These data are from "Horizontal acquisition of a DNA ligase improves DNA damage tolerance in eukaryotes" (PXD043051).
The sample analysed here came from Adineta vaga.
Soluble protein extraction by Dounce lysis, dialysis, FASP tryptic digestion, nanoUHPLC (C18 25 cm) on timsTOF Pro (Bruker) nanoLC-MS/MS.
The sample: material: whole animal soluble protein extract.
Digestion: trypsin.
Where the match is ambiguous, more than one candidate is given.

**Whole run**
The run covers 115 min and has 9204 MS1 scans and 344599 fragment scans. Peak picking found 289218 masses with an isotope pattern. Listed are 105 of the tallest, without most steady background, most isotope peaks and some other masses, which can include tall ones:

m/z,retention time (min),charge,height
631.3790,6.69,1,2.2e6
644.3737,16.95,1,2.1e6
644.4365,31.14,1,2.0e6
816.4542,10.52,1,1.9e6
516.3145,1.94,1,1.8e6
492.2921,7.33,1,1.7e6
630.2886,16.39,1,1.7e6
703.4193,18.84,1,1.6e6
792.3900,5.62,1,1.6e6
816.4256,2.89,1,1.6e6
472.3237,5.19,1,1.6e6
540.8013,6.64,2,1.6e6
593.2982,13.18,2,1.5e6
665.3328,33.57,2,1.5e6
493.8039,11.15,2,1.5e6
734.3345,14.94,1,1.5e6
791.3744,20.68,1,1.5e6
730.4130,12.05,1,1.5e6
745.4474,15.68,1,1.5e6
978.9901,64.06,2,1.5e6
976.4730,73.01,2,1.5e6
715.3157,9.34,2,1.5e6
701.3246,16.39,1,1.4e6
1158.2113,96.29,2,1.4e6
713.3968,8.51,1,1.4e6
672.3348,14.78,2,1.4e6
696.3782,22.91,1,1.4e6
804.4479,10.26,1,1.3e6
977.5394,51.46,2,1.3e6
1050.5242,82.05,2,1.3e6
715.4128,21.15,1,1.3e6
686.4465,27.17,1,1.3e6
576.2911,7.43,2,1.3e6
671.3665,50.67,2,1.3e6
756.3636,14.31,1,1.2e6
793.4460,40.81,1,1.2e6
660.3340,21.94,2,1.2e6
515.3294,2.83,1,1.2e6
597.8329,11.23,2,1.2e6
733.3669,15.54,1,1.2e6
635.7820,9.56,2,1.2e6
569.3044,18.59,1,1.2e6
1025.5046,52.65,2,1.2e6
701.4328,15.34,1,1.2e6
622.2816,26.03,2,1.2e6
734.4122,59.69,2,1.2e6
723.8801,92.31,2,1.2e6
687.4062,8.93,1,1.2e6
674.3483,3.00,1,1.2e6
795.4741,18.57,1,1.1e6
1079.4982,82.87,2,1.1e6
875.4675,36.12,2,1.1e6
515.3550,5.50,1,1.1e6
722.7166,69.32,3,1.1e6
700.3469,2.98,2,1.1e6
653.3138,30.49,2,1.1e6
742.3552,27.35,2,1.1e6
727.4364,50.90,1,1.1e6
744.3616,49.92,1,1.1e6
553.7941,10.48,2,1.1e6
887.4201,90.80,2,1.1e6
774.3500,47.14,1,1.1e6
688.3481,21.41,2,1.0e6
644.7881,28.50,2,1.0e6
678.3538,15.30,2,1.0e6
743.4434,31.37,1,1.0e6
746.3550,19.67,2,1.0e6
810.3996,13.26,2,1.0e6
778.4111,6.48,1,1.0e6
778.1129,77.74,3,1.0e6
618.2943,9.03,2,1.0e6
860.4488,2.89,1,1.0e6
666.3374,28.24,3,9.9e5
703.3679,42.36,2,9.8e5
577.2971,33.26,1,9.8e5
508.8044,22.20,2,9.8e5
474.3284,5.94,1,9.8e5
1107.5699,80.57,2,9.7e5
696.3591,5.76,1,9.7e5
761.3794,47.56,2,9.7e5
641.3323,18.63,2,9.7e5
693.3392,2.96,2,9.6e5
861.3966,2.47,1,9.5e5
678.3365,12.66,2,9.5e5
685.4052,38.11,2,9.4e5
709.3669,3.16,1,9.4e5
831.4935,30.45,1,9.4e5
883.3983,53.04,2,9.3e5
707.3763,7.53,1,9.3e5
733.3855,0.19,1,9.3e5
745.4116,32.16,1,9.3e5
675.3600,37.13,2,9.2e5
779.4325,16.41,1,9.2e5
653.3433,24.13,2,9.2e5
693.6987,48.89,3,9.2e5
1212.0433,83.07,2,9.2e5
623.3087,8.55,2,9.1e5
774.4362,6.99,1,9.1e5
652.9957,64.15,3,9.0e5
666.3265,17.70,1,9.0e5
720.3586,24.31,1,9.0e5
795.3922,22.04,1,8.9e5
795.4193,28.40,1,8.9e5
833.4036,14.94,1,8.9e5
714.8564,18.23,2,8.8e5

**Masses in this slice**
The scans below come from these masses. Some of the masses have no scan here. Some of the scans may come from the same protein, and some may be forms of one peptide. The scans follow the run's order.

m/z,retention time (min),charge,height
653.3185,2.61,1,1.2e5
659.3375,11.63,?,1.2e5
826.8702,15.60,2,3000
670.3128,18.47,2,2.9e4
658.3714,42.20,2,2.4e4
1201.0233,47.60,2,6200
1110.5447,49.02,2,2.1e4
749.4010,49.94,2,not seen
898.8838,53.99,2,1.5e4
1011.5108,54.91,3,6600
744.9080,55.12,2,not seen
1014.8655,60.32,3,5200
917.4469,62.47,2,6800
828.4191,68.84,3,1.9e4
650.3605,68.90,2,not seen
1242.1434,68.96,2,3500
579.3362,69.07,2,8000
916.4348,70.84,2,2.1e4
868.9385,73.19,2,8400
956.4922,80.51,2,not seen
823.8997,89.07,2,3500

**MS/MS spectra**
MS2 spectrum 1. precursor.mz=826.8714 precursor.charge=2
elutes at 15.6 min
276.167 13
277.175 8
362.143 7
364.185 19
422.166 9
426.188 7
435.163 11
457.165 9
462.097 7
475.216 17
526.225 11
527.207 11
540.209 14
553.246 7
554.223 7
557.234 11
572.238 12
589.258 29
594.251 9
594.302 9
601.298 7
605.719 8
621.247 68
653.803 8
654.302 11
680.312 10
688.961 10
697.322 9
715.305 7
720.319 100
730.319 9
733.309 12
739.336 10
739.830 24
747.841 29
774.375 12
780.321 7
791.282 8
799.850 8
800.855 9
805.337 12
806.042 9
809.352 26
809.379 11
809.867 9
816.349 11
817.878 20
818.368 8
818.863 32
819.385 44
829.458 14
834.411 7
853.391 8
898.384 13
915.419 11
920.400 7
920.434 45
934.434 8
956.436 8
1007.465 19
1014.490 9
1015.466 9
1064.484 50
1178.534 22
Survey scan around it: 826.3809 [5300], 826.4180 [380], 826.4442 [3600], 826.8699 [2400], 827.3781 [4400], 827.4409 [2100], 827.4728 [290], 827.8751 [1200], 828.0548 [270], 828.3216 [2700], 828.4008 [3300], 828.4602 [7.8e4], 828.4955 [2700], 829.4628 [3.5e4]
Top hit: SATSQNGSTVVDDDTR (confidence 99%)
Fragment assignments:
* 276.167 = y2+
* 621.247 = y5+
* 720.319 = y6+
* 819.385 = y7+
* 920.434 = y8+
* 1007.465 = y9+
* 1064.484 = y10+
* 1178.534 = y11+
* 653.803 = y12++
* 697.322 = y13++
* 747.841 = y14++
* 475.216 = b5+
* 589.258 = b6+
* 733.309 = b8+
* 739.336 = y14-NH3++
* 572.238 = b6-NH3+
* 715.305 = b8-H2O+
* 816.349 = b9-H2O+
* 915.419 = b10-H2O+
* 1014.490 = b11-H2O+
* 1015.466 = b11-NH3+
* 817.878 = precursor-H2O++
* 818.368 = precursor-NH3++
* 654.302 = y12++ M+1

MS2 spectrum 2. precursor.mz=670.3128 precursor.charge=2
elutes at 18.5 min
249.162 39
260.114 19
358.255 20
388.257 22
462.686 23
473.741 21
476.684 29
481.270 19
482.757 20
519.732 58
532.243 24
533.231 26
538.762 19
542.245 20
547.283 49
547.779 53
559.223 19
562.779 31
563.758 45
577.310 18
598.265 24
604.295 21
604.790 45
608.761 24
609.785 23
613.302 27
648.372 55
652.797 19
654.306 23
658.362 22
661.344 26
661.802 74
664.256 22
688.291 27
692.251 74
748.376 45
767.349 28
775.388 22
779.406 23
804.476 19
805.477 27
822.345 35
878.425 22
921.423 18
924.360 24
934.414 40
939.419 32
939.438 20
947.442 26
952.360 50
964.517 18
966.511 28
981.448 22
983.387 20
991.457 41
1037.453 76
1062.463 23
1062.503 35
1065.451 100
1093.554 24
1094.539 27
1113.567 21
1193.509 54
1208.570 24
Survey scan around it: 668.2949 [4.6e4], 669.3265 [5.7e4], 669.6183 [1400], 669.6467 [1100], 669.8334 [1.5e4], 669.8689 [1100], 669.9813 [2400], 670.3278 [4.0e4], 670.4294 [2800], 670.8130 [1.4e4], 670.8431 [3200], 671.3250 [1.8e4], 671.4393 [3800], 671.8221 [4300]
Top hit: MDEC[Carbamidomethyl]RPYLQK (confidence 99%)
Fragment assignments:
* 388.257 = y3+
* 648.372 = y5+
* 804.476 = y6+
* 964.517 = y7+
* 482.757 = y7++
* 1093.554 = y8+
* 547.283 = y8++
* 1208.570 = y9+
* 604.790 = y9++
* 692.251 = b5+
* 952.360 = b7+
* 476.684 = b7++
* 1065.451 = b8+
* 533.231 = b8++
* 1193.509 = b9+
* 538.762 = y8-NH3++
* 664.256 = a5+
* 1037.453 = a8+
* 661.802 = precursor-NH3++

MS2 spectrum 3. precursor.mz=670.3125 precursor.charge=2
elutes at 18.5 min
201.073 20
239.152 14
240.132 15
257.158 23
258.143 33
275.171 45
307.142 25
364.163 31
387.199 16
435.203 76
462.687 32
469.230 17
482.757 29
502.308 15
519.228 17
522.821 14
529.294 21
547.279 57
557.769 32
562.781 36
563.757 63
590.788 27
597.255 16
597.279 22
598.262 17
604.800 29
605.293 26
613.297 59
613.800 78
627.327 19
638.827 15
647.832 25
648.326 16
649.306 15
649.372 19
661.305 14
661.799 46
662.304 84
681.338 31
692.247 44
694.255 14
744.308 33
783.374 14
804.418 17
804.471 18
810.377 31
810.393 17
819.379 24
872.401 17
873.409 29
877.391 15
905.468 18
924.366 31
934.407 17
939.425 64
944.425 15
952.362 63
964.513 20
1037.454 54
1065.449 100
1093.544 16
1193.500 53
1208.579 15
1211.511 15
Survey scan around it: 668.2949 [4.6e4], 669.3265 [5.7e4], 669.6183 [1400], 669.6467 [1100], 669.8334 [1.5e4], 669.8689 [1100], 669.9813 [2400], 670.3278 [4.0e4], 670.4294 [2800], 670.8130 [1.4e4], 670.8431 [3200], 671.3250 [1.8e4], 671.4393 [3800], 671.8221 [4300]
Same precursor as scan 2 and at about the same time. The peaks in common include that scan's b9+, y6+, y7+, y7++, y8+, y8++, y9+ and y9++.
Top hit: MDEC[Carbamidomethyl]RPYLQK (confidence 99%)
Fragment assignments:
* 275.171 = y2+
* 804.471 = y6+
* 964.513 = y7+
* 482.757 = y7++
* 1093.544 = y8+
* 547.279 = y8++
* 1208.579 = y9+
* 604.800 = y9++
* 692.247 = b5+
* 952.362 = b7+
* 1065.449 = b8+
* 1193.500 = b9+
* 597.255 = b9++
* 258.143 = y2-NH3+
* 924.366 = a7+
* 1037.454 = a8+
* 661.305 = precursor-H2O++
* 661.799 = precursor-NH3++

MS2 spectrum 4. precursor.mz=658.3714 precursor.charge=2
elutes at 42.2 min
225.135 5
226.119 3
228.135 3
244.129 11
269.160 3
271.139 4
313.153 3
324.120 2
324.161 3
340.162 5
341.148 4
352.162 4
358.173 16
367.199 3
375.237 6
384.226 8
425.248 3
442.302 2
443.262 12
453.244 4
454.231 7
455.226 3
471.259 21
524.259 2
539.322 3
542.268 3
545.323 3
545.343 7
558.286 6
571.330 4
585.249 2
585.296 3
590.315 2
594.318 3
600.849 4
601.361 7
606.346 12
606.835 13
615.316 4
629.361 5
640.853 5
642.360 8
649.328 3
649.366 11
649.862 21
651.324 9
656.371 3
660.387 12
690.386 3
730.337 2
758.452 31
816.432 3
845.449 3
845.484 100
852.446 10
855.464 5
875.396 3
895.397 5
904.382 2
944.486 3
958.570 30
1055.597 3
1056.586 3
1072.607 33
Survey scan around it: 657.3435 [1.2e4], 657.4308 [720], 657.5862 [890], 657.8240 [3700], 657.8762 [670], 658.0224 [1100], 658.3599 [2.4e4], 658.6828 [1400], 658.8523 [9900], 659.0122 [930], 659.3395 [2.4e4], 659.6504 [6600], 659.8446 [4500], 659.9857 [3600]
Top hit: DKNISVNGLLSR (confidence 99%)
Fragment assignments:
* 375.237 = y3+
* 545.343 = y5+
* 758.452 = y7+
* 845.484 = y8+
* 958.570 = y9+
* 1072.607 = y10+
* 600.849 = y11++
* 244.129 = b2+
* 358.173 = b3+
* 471.259 = b4+
* 558.286 = b5+
* 642.360 = y6-NH3+
* 1055.597 = y10-NH3+
* 226.119 = b2-H2O+
* 340.162 = b3-H2O+
* 341.148 = b3-NH3+
* 453.244 = b4-H2O+
* 454.231 = b4-NH3+
* 443.262 = a4+
* 649.366 = precursor-H2O++
* 649.862 = precursor-NH3++
* 228.135 = int(NI)
* 271.139 = int(VNG)
* 384.226 = int(VNGL)

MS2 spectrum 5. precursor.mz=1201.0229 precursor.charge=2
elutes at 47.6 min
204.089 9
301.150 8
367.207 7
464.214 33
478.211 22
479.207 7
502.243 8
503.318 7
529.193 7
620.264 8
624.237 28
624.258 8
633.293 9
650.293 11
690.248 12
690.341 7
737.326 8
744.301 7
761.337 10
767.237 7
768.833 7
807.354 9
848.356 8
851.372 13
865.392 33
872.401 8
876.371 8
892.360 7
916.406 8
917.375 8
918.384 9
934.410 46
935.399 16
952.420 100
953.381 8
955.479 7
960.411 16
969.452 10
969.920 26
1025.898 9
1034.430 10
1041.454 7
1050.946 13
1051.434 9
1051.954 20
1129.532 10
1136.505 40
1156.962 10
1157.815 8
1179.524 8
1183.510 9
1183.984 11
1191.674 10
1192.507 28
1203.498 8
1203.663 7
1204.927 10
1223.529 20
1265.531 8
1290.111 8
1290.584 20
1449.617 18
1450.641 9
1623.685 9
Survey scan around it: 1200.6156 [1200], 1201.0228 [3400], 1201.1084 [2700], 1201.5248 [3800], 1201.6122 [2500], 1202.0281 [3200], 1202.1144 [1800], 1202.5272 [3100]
Top hit: NSVYWQSSPESPSTNLSDC[Carbamidomethyl]SR (confidence 99%)
Fragment assignments:
* 624.237 = y5+
* 737.326 = y6+
* 851.372 = y7+
* 1136.505 = y10+
* 1223.529 = y11+
* 768.833 = y14++
* 1623.685 = y15+
* 876.371 = y16++
* 1050.946 = y18++
* 301.150 = b3+
* 464.214 = b4+
* 650.293 = b5+
* 865.392 = b7+
* 952.420 = b8+
* 1265.531 = b11+
* 1449.617 = b13+
* 960.411 = y17-H2O++
* 761.337 = b6-NH3+
* 848.356 = b7-NH3+
* 934.410 = b8-H2O+
* 935.399 = b8-NH3+
* 1192.507 = precursor-NH3++
* 478.211 = int(YWQ)

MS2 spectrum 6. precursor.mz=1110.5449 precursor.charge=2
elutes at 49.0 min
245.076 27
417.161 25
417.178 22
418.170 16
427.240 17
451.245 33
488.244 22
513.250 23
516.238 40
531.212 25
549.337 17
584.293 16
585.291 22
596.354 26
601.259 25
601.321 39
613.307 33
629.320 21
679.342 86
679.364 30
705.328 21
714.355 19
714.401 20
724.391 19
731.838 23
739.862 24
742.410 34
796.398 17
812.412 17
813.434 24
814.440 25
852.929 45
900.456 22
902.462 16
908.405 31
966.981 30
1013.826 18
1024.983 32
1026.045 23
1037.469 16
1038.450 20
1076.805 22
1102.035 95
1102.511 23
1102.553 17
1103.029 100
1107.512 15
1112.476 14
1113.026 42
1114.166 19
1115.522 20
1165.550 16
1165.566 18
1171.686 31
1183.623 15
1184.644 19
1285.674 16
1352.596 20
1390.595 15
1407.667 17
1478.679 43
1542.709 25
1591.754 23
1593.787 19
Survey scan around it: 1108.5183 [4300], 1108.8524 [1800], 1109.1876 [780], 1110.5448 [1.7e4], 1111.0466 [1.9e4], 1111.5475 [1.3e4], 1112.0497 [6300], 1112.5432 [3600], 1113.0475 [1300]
Top hit: no reliable match

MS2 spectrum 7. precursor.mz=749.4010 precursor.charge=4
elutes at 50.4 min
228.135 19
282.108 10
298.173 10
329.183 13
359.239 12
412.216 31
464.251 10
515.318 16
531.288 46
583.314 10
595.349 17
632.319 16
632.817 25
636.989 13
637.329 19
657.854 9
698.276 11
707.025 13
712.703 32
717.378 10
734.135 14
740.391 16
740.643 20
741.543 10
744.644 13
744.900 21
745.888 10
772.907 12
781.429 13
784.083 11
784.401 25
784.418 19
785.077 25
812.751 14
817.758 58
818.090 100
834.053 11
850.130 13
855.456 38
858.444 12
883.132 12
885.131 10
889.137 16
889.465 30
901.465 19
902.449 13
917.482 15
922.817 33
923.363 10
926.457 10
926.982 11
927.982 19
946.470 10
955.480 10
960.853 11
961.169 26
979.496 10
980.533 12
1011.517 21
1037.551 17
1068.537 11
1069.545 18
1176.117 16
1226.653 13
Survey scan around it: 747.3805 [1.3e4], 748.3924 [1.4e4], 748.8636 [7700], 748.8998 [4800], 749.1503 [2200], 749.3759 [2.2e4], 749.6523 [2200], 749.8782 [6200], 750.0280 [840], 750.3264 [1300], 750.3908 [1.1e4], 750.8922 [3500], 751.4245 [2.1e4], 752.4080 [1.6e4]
Top hit: INTTLTTLDLTGNEIEVEGAQHLGDALR (confidence 90%)
Fragment assignments:
* 359.239 = y3+
* 531.288 = y5+
* 781.429 = y7+
* 980.533 = y9+
* 1037.551 = y10+
* 636.989 = y18+++
* 1011.517 = y19++
* 1176.117 = y22++
* 784.401 = y22+++
* 818.090 = y23+++
* 889.465 = y25+++
* 961.169 = y27+++
* 228.135 = b2+
* 329.183 = b3+
* 745.888 = y14-NH3++
* 946.470 = y18-NH3++
* 412.216 = b4-H2O+
* 1226.653 = b12-H2O+
* 744.900 = precursor-H2O++++
* 637.329 = y18+++ M+1

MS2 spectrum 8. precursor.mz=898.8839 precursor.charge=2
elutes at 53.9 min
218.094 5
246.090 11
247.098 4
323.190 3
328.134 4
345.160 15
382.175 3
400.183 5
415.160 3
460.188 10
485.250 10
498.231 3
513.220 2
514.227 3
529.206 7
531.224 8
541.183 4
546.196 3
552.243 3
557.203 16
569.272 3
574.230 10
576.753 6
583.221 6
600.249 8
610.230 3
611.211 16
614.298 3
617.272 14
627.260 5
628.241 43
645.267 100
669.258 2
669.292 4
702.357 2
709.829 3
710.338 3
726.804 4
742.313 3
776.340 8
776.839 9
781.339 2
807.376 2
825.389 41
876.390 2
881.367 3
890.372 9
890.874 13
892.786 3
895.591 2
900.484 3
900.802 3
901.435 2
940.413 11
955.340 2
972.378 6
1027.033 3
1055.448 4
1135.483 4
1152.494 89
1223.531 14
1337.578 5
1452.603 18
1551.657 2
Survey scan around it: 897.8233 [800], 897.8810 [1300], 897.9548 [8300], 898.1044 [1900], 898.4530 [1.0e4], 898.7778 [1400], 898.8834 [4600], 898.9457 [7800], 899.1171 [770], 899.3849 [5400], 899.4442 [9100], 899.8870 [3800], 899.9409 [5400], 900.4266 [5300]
Top hit: NMVDNAPDDPNEYFR (confidence 99%)
Fragment assignments:
* 485.250 = y3+
* 614.298 = y4+
* 825.389 = y6+
* 940.413 = y7+
* 1055.448 = y8+
* 1152.494 = y9+
* 576.753 = y9++
* 1223.531 = y10+
* 1337.578 = y11+
* 669.292 = y11++
* 1452.603 = y12+
* 726.804 = y12++
* 1551.657 = y13+
* 776.340 = y13++
* 246.090 = b2+
* 345.160 = b3+
* 460.188 = b4+
* 574.230 = b5+
* 645.267 = b6+
* 742.313 = b7+
* 972.378 = b9+
* 807.376 = y6-H2O+
* 1135.483 = y9-NH3+
* 328.134 = b3-NH3+
* 557.203 = b5-NH3+
* 627.260 = b6-H2O+
* 628.241 = b6-NH3+
* 955.340 = b9-NH3+
* 218.094 = a2+
* 617.272 = a6+
* 890.372 = precursor-NH3++
* 400.183 = int(VDNA)
* 776.839 = y13++ M+1
* 890.874 = precursor-NH3++ M+1

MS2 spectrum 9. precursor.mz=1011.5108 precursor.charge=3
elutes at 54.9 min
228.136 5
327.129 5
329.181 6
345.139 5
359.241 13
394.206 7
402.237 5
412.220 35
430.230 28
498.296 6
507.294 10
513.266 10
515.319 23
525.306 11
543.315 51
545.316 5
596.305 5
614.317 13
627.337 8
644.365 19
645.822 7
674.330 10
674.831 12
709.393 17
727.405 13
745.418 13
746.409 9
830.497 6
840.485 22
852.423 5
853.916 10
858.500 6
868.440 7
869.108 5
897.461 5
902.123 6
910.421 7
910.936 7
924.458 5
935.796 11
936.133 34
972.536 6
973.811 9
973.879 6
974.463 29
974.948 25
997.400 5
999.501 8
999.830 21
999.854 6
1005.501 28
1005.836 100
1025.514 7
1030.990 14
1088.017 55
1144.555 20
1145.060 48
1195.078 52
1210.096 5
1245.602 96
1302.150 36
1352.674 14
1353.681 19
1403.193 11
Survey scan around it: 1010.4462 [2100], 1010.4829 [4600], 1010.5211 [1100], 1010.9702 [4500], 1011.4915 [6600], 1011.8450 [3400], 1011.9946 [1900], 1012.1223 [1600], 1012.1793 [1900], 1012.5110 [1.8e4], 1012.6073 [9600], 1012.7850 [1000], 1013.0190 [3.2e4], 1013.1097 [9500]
Top hit: INTTLTTLNLPGNDIGDEGARHLC[Carbamidomethyl]D[Dehydrated]ALR (confidence 10%) / INTTLTTLNLPGND[Dehydrated]IGDEGARHLC[Carbamidomethyl]DALR (confidence 10%) / INTTLTTLNLPGNDIGD[Dehydrated]EGARHLC[Carbamidomethyl]DALR (confidence 10%) / INTTLTTLNLPGNDIGDE[Dehydrated]GARHLC[Carbamidomethyl]DALR (confidence 5%)
Fragment assignments, taking the likeliest candidate:
* 359.241 = y3+
* 974.463 = y18++
* 1030.990 = y19++
* 1088.017 = y20++
* 1144.555 = y21++
* 1195.078 = y22++
* 1245.602 = y23++
* 1302.150 = y24++
* 1352.674 = y25++
* 902.123 = y25+++
* 1403.193 = y26++
* 935.796 = y26+++
* 973.811 = y27+++
* 228.136 = b2+
* 329.181 = b3+
* 430.230 = b4+
* 543.315 = b5+
* 644.365 = b6+
* 745.418 = b7+
* 858.500 = b8+
* 972.536 = b9+
* 412.220 = b4-H2O+
* 525.306 = b5-H2O+
* 627.337 = b6-NH3+
* 727.405 = b7-H2O+
* 840.485 = b8-H2O+
* 402.237 = a4+
* 515.319 = a5+
* 830.497 = a8+
* 1005.501 = precursor-H2O+++
* 1005.836 = precursor-NH3+++
* 936.133 = y26+++ M+1
* 1145.060 = y21++ M+1

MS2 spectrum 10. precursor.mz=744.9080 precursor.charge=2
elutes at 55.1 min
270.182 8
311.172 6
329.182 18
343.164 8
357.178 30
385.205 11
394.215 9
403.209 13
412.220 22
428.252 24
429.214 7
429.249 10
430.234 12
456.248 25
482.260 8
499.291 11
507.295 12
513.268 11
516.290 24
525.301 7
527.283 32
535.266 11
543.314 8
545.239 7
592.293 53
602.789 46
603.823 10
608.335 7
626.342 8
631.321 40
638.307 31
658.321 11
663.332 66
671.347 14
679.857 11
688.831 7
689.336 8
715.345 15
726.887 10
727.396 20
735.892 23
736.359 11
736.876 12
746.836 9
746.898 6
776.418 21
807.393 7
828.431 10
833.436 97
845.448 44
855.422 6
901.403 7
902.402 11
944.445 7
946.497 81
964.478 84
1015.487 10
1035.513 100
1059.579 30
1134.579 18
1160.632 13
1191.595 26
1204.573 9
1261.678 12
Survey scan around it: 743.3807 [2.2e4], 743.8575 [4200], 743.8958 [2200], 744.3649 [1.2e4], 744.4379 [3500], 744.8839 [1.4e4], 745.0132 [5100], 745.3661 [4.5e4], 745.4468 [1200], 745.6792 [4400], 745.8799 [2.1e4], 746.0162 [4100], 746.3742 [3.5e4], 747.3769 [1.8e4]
Top hit: INTTLTTLDLGGNR (confidence 99%)
Fragment assignments:
* 403.209 = y4+
* 516.290 = y5+
* 631.321 = y6+
* 845.448 = y8+
* 946.497 = y9+
* 1059.579 = y10+
* 1160.632 = y11+
* 1261.678 = y12+
* 329.182 = b3+
* 430.234 = b4+
* 543.314 = b5+
* 828.431 = y8-NH3+
* 679.857 = y13-NH3++
* 311.172 = b3-H2O+
* 412.220 = b4-H2O+
* 525.301 = b5-H2O+
* 626.342 = b6-H2O+
* 727.396 = b7-H2O+
* 735.892 = precursor-H2O++
* 343.164 = int(DLGG)
Likely co-fragmented peptide: ADIGVAMGIAGSDVSK (2+), giving b4+ 357.178, b5+ 456.248, b6+ 527.283, y6+ 592.293, b7+ 658.321, y7+ 663.332, b8+ 715.345, y8+ 776.418, y9+ 833.436, y10+ 964.478, y11+ 1035.513, y12+ 1134.579

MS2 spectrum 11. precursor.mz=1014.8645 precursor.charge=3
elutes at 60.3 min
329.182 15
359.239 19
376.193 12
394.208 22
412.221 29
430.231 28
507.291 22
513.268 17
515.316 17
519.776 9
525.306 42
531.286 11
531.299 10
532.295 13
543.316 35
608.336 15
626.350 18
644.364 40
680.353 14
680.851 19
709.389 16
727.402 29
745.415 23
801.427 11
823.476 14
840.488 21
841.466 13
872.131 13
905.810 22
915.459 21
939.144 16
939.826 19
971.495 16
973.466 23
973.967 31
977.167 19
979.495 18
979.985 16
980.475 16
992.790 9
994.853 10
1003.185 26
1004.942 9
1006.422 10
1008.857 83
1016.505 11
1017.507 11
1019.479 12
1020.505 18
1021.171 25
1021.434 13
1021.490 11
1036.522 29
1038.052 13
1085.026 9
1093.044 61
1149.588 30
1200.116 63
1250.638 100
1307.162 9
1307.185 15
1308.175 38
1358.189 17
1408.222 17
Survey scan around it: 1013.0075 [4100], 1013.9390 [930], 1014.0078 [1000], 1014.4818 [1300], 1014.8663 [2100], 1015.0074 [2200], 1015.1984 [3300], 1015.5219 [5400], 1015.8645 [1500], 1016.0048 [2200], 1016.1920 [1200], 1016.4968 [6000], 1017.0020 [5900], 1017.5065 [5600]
Top hit: INTTLTTLDLGRNRIGHEGAQHLGDALR (confidence 90%)
Fragment assignments:
* 359.239 = y3+
* 531.286 = y5+
* 680.851 = y13++
* 1250.638 = y23++
* 1307.185 = y24++
* 1408.222 = y26++
* 329.182 = b3+
* 430.231 = b4+
* 543.316 = b5+
* 644.364 = b6+
* 745.415 = b7+
* 1200.116 = b22++
* 513.268 = y5-H2O+
* 1020.505 = y10-NH3+
* 412.221 = b4-H2O+
* 525.306 = b5-H2O+
* 626.350 = b6-H2O+
* 727.402 = b7-H2O+
* 840.488 = b8-H2O+
* 841.466 = b8-NH3+
* 515.316 = a5+
* 1008.857 = precursor-H2O+++

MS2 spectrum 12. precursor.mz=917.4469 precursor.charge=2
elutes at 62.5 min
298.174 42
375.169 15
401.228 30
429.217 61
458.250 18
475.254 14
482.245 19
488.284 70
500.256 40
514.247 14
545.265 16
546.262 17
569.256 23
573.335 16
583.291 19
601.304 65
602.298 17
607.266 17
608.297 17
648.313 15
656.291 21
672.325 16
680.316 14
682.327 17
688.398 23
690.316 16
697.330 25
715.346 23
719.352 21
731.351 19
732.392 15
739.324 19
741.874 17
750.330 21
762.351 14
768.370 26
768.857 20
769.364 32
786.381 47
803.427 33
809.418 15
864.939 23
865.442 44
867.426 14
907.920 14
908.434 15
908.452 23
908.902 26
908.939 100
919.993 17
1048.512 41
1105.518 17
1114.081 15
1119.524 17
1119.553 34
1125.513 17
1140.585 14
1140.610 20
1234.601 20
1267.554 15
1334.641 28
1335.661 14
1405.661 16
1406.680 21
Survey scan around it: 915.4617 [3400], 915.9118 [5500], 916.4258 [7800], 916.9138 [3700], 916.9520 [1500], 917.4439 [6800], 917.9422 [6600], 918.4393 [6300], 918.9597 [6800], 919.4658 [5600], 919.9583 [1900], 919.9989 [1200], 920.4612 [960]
Top hit: SPIMATNAMNDTVAELR (confidence 99%)
Fragment assignments:
* 488.284 = y4+
* 688.398 = y6+
* 803.427 = y7+
* 1048.512 = y9+
* 1119.553 = y10+
* 1334.641 = y12+
* 1405.661 = y13+
* 768.857 = y14++
* 298.174 = b3+
* 429.217 = b4+
* 500.256 = b5+
* 601.304 = b6+
* 715.346 = b7+
* 786.381 = b8+
* 608.297 = y11-H2O++
* 864.939 = y16-H2O++
* 482.245 = b5-H2O+
* 583.291 = b6-H2O+
* 697.330 = b7-H2O+
* 768.370 = b8-H2O+
* 769.364 = b8-NH3+
* 908.434 = precursor-H2O++
* 908.939 = precursor-NH3++
* 865.442 = y16-H2O++ M+1

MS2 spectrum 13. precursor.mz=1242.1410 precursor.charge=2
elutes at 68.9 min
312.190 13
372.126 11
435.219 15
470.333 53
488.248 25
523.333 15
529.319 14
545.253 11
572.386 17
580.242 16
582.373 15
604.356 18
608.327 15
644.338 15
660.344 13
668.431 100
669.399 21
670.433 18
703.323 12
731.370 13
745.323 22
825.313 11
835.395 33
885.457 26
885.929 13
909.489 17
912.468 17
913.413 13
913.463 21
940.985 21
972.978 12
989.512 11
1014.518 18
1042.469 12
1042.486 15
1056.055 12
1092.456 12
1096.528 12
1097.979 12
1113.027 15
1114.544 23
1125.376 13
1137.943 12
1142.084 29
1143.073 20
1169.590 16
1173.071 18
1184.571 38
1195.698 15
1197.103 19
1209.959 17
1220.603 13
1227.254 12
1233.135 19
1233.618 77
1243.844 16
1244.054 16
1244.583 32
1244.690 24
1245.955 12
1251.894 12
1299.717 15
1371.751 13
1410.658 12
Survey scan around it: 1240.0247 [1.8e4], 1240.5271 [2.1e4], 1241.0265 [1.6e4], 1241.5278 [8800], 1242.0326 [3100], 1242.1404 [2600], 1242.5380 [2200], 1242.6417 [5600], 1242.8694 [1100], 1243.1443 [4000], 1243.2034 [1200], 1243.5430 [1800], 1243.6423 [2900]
Top hit: TVYAAVGNHEAAPC[Carbamidomethyl]NLFPTPIIK (confidence 90%)
Fragment assignments:
* 470.333 = y4+
* 668.431 = y6+
* 1299.717 = y11+
* 989.512 = y18++
* 1142.084 = y21++
* 435.219 = b4+
* 913.463 = b9+
* 1042.486 = b10+
* 1184.571 = b12+
* 488.248 = b5-H2O+
* 644.338 = b7-H2O+
* 885.457 = a9+
* 1233.135 = precursor-H2O++
* 1233.618 = precursor-NH3++
* 312.190 = int(TPI)

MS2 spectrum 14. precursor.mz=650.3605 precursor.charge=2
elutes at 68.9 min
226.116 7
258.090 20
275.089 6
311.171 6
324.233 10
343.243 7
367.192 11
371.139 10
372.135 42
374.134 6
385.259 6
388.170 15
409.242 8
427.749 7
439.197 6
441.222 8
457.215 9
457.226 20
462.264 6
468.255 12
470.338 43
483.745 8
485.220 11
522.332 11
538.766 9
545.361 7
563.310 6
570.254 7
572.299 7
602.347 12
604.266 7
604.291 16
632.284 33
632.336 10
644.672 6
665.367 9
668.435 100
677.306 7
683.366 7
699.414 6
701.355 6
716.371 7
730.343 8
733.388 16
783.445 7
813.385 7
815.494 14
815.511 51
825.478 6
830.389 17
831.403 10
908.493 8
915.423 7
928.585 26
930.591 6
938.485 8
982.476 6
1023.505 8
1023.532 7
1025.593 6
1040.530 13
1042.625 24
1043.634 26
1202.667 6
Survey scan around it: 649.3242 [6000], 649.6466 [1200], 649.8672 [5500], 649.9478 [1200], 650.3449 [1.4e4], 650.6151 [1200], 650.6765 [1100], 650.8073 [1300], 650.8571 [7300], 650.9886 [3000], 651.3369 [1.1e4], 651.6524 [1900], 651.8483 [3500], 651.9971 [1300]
Top hit: PC[Carbamidomethyl]NLFPTPIIK (confidence 99%)
Fragment assignments:
* 470.338 = y4+
* 668.435 = y6+
* 815.511 = y7+
* 928.585 = y8+
* 1042.625 = y9+
* 1202.667 = y10+
* 258.090 = b2+
* 372.135 = b3+
* 485.220 = b4+
* 632.284 = b5+
* 830.389 = b7+
* 1040.530 = b9+
* 1025.593 = y9-NH3+
* 1023.505 = b9-NH3+
* 457.226 = a4+
* 604.291 = a5+
* 522.332 = int(PTPII)
* 1043.634 = y9+ M+1

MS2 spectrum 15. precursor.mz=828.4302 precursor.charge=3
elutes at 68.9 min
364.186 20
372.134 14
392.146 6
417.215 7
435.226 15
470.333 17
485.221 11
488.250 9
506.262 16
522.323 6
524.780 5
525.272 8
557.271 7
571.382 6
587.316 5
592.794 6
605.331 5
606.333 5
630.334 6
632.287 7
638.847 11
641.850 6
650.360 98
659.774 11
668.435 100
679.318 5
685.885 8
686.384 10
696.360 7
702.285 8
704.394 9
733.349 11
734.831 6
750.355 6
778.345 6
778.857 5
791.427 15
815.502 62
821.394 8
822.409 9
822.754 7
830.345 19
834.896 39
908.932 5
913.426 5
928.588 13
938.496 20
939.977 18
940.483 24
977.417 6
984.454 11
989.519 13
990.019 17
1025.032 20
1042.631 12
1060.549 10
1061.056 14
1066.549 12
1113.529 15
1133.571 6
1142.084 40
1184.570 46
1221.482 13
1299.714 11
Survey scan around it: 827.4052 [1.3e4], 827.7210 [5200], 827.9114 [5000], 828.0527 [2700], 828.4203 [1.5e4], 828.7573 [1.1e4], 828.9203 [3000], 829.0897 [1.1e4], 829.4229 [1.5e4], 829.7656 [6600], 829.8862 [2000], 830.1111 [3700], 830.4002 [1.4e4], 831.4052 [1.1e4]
The same neutral mass as scan 13, at another charge and at about the same time. Recurring here: scan 13's b4+, b12+, y4+, y6+, y11+, y18++ and y21++.
Top hit: TVYAAVGNHEAAPC[Carbamidomethyl]NLFPTPIIK (confidence 99%)
Fragment assignments:
* 470.333 = y4+
* 571.382 = y5+
* 668.435 = y6+
* 815.502 = y7+
* 928.588 = y8+
* 1042.631 = y9+
* 1299.714 = y11+
* 650.360 = y11++
* 685.885 = y12++
* 939.977 = y17++
* 989.519 = y18++
* 1025.032 = y19++
* 1060.549 = y20++
* 1142.084 = y21++
* 364.186 = b3+
* 435.226 = b4+
* 506.262 = b5+
* 605.331 = b6+
* 1113.529 = b11+
* 557.271 = b11++
* 1184.570 = b12+
* 592.794 = b12++
* 778.345 = b15++
* 834.896 = b16++
* 641.850 = y11-NH3++
* 1133.571 = y21-NH3++
* 417.215 = b4-H2O+
* 488.250 = b5-H2O+
* 587.316 = b6-H2O+
* 822.754 = precursor-NH3+++
* 372.134 = int(PC[Carbamidomethyl]N)
* 485.221 = int(PC[Carbamidomethyl]NL)
* 632.287 = int(PC[Carbamidomethyl]NLF)
* 686.384 = y12++ M+1
* 940.483 = y17++ M+1
* 990.019 = y18++ M+1
* 1061.056 = y20++ M+1

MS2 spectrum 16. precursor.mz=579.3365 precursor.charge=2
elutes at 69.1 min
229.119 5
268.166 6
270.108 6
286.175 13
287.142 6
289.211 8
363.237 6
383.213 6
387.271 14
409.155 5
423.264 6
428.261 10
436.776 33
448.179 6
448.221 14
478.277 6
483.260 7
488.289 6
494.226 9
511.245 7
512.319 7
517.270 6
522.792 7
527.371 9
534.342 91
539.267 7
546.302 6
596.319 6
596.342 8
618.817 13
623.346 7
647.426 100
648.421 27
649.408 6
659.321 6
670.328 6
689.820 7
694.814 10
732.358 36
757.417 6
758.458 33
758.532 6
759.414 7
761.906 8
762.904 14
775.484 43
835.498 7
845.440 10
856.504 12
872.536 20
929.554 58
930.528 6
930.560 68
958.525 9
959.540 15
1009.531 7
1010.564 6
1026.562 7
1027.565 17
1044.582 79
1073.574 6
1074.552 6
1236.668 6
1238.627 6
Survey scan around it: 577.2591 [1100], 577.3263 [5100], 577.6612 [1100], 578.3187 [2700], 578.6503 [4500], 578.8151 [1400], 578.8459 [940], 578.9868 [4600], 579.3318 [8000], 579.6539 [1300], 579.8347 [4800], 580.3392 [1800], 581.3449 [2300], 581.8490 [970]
Top hit: IDGPQLFVLR (confidence 99%)
Fragment assignments:
* 387.271 = y3+
* 534.342 = y4+
* 647.426 = y5+
* 775.484 = y6+
* 872.536 = y7+
* 436.776 = y7++
* 929.554 = y8+
* 1044.582 = y9+
* 522.792 = y9++
* 229.119 = b2+
* 511.245 = b5+
* 758.458 = y6-NH3+
* 428.261 = y7-NH3++
* 1026.562 = y9-H2O+
* 1027.565 = y9-NH3+
* 494.226 = b5-NH3+
* 483.260 = a5+
* 270.108 = int(DGP)
* 488.289 = int(QLFV)
* 930.560 = y8+ M+1

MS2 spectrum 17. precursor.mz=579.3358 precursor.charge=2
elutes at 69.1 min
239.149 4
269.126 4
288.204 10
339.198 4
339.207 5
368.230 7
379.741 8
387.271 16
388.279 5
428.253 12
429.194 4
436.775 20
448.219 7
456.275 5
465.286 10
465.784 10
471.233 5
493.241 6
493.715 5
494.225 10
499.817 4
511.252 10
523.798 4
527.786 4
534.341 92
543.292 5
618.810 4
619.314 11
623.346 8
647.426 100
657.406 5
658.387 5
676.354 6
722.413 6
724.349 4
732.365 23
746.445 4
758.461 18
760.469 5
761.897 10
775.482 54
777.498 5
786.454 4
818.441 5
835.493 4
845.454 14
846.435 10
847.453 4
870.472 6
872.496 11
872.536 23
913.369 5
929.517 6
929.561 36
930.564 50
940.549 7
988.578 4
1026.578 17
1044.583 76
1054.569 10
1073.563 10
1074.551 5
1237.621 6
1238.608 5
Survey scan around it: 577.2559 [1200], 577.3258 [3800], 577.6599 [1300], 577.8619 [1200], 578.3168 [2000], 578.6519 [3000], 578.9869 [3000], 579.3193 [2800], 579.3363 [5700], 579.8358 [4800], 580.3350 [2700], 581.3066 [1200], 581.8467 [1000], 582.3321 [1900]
Same precursor as scan 16 and at about the same time. The peaks in common include scan 16's y3+, y4+, y5+, y6+, y7+, y7++, y8+ and y9+.
Top hit: IDGPQLFVLR (confidence 99%)
Fragment assignments:
* 288.204 = y2+
* 387.271 = y3+
* 534.341 = y4+
* 647.426 = y5+
* 775.482 = y6+
* 872.536 = y7+
* 436.775 = y7++
* 929.561 = y8+
* 465.286 = y8++
* 1044.583 = y9+
* 511.252 = b5+
* 870.472 = b8+
* 758.461 = y6-NH3+
* 428.253 = y7-NH3++
* 1026.578 = y9-H2O+
* 493.241 = b5-H2O+
* 494.225 = b5-NH3+
* 465.784 = y8++ M+1

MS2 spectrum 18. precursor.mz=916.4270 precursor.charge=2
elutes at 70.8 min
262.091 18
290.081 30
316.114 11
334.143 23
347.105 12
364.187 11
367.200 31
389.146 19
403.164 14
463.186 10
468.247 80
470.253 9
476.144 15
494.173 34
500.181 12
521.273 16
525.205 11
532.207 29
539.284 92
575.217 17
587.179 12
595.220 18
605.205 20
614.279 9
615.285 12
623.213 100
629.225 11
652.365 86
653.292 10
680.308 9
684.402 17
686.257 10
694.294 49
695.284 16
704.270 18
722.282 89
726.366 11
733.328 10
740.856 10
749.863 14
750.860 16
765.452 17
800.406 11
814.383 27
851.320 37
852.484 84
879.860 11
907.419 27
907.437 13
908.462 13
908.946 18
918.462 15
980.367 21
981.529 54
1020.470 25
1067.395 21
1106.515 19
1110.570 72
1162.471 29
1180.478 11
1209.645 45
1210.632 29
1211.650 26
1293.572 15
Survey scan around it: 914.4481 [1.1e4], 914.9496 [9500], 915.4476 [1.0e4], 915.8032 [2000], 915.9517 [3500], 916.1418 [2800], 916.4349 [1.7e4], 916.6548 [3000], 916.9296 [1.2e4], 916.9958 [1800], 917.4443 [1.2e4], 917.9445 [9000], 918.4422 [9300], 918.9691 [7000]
Top hit: no reliable match

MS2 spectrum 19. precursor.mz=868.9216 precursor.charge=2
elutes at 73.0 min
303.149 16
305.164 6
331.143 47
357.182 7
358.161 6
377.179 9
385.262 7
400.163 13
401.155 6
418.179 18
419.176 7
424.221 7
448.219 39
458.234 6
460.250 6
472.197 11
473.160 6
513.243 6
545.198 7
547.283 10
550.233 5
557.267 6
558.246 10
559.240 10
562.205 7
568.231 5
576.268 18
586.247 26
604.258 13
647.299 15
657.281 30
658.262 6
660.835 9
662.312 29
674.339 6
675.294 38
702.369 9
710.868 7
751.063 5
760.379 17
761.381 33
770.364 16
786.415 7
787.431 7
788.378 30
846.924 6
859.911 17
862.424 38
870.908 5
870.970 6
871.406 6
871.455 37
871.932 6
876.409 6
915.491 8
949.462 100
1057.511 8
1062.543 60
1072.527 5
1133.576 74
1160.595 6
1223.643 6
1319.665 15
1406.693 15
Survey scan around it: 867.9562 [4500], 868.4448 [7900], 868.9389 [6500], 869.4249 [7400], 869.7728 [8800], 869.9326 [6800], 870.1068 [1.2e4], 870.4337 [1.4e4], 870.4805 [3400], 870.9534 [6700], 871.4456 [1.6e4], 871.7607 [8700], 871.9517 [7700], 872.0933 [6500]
Top hit: C[Carbamidomethyl]GISWALSTVDVASDR (confidence 99%)
Fragment assignments:
* 377.179 = y3+
* 448.219 = y4+
* 547.283 = y5+
* 662.312 = y6+
* 761.381 = y7+
* 862.424 = y8+
* 949.462 = y9+
* 1062.543 = y10+
* 1133.576 = y11+
* 1319.665 = y12+
* 1406.693 = y13+
* 331.143 = b3+
* 418.179 = b4+
* 604.258 = b5+
* 675.294 = b6+
* 788.378 = b7+
* 400.163 = b4-H2O+
* 586.247 = b5-H2O+
* 657.281 = b6-H2O+
* 770.364 = b7-H2O+
* 1057.511 = b10-H2O+
* 303.149 = a3+
* 647.299 = a6+
* 760.379 = a7+
* 859.911 = precursor-H2O++

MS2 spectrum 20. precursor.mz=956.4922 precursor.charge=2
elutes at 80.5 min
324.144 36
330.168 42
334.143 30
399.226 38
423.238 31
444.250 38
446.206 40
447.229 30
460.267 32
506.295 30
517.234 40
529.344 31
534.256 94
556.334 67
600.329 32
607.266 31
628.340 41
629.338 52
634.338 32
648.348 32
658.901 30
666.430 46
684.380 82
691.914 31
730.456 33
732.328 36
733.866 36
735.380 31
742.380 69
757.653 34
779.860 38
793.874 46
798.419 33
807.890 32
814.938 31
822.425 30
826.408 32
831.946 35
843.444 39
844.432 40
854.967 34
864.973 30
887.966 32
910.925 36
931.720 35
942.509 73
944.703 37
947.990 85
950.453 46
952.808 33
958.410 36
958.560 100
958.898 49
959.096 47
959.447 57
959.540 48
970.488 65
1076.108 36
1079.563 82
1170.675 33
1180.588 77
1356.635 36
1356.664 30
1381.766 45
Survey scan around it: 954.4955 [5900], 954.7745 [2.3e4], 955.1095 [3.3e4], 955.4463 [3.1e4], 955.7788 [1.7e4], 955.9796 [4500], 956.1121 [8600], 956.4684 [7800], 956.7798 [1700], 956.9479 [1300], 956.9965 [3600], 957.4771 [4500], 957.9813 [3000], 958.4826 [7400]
Top hit: DAISFIWHVTNPEQVR (confidence 90%)
Fragment assignments:
* 628.340 = y5+
* 742.380 = y6+
* 843.444 = y7+
* 942.509 = y8+
* 1079.563 = y9+
* 534.256 = b5+
* 970.488 = b8+
* 826.408 = y7-NH3+
* 629.338 = b6-H2O+
* 947.990 = precursor-NH3++

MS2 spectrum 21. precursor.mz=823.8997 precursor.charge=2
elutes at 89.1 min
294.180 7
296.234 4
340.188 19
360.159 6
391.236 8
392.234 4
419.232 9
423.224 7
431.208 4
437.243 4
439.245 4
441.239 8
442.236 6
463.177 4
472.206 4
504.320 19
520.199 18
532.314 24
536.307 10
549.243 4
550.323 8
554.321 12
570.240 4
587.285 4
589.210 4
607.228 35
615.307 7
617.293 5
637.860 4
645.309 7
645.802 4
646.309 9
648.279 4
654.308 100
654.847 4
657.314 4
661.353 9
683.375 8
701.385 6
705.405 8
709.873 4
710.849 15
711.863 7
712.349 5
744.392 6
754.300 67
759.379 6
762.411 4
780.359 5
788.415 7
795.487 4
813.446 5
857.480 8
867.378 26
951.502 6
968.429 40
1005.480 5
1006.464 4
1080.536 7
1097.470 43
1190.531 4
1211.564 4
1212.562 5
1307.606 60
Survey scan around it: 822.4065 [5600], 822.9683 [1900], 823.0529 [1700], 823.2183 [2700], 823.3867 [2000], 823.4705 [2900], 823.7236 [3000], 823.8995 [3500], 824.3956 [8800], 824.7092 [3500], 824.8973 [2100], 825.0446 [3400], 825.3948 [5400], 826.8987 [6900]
Top hit: no reliable match

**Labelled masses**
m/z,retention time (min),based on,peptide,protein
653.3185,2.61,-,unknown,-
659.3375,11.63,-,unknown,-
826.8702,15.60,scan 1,SATSQNGSTVVDDDTR,Transmembrane protein 209 (A0A819VK61)
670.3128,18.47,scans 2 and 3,MDEC[Carbamidomethyl]RPYLQK,"2',3'-cyclic-nucleotide 3'-phosphodiesterase (A0A814QFI2)"
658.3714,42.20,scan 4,DKNISVNGLLSR,"2',3'-cyclic-nucleotide 3'-phosphodiesterase (A0A814QFI2)"
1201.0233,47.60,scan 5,NSVYWQSSPESPSTNLSDC[Carbamidomethyl]SR,Transmembrane protein 209 (A0A819VK61)
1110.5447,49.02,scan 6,unknown,-
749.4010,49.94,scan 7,INTTLTTLDLTGNEIEVEGAQHLGDALR,RNI-like protein (A0A815HRU4)
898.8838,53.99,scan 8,NMVDNAPDDPNEYFR,SMB domain-containing protein (A0A814H8A6)
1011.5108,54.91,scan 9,INTTLTTLNLPGNDIGDEGARHLC[Carbamidomethyl]D[Dehydrated]ALR (only a guess),"RNI-like protein (A0A815HRU4), if the peptide is right"
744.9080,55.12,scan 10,INTTLTTLDLGGNR,RNI-like protein (A0A815HRU4)
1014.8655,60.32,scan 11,INTTLTTLDLGRNRIGHEGAQHLGDALR,RNI-like protein (A0A815HRU4)
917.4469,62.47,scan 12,SPIMATNAMNDTVAELR,Transmembrane protein 209 (A0A819VK61)
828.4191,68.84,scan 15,TVYAAVGNHEAAPC[Carbamidomethyl]NLFPTPIIK,Sphingomyelin phosphodiesterase (A0A815IJV3)
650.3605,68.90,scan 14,PC[Carbamidomethyl]NLFPTPIIK,Sphingomyelin phosphodiesterase (A0A815IJV3)
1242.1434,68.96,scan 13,TVYAAVGNHEAAPC[Carbamidomethyl]NLFPTPIIK,Sphingomyelin phosphodiesterase (A0A815IJV3)
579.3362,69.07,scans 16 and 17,IDGPQLFVLR,Transmembrane protein 209 (A0A819VK61)
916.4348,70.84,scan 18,unknown,-
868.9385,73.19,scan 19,C[Carbamidomethyl]GISWALSTVDVASDR,SMB domain-containing protein (A0A814H8A6)
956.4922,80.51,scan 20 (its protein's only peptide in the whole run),DAISFIWHVTNPEQVR,Uncharacterized protein (A0A814NQI5) (rests on one peptide)
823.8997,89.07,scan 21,unknown,-

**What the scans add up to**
- Scans 1, 5, 12, 16 and 17: 4 peptides of Transmembrane protein 209 (IZO911_LOCUS30265, A0A819VK61, Adineta steineri). These scans cover residues 221-241, 269-285, 296-311 and 344-353 of its 571 residues.
- Scans 2, 3 and 4: 2 peptides of 2',3'-cyclic-nucleotide 3'-phosphodiesterase (BJG266_LOCUS22314, A0A814QFI2, Adineta steineri). These scans cover residues 138-147 and 239-250 of its 491 residues.
- Scans 7, 10 and 11: 3 peptides of RNI-like protein (BJG266_LOCUS35192, A0A815HRU4, Adineta steineri). These scans cover residues 50-77, 171-198 and 227-240 of its 270 residues. Scan 9 may belong here too.
- Scans 8 and 19: 2 peptides of SMB domain-containing protein (IZO911_LOCUS17922, A0A814H8A6, Adineta steineri). These scans cover residues 199-213 and 241-256 of its 488 residues.
- Scans 13, 14 and 15: 2 peptides of Sphingomyelin phosphodiesterase (EDS130_LOCUS34024, A0A815IJV3, Adineta ricciae). These scans cover residues 297-319 of its 603 residues.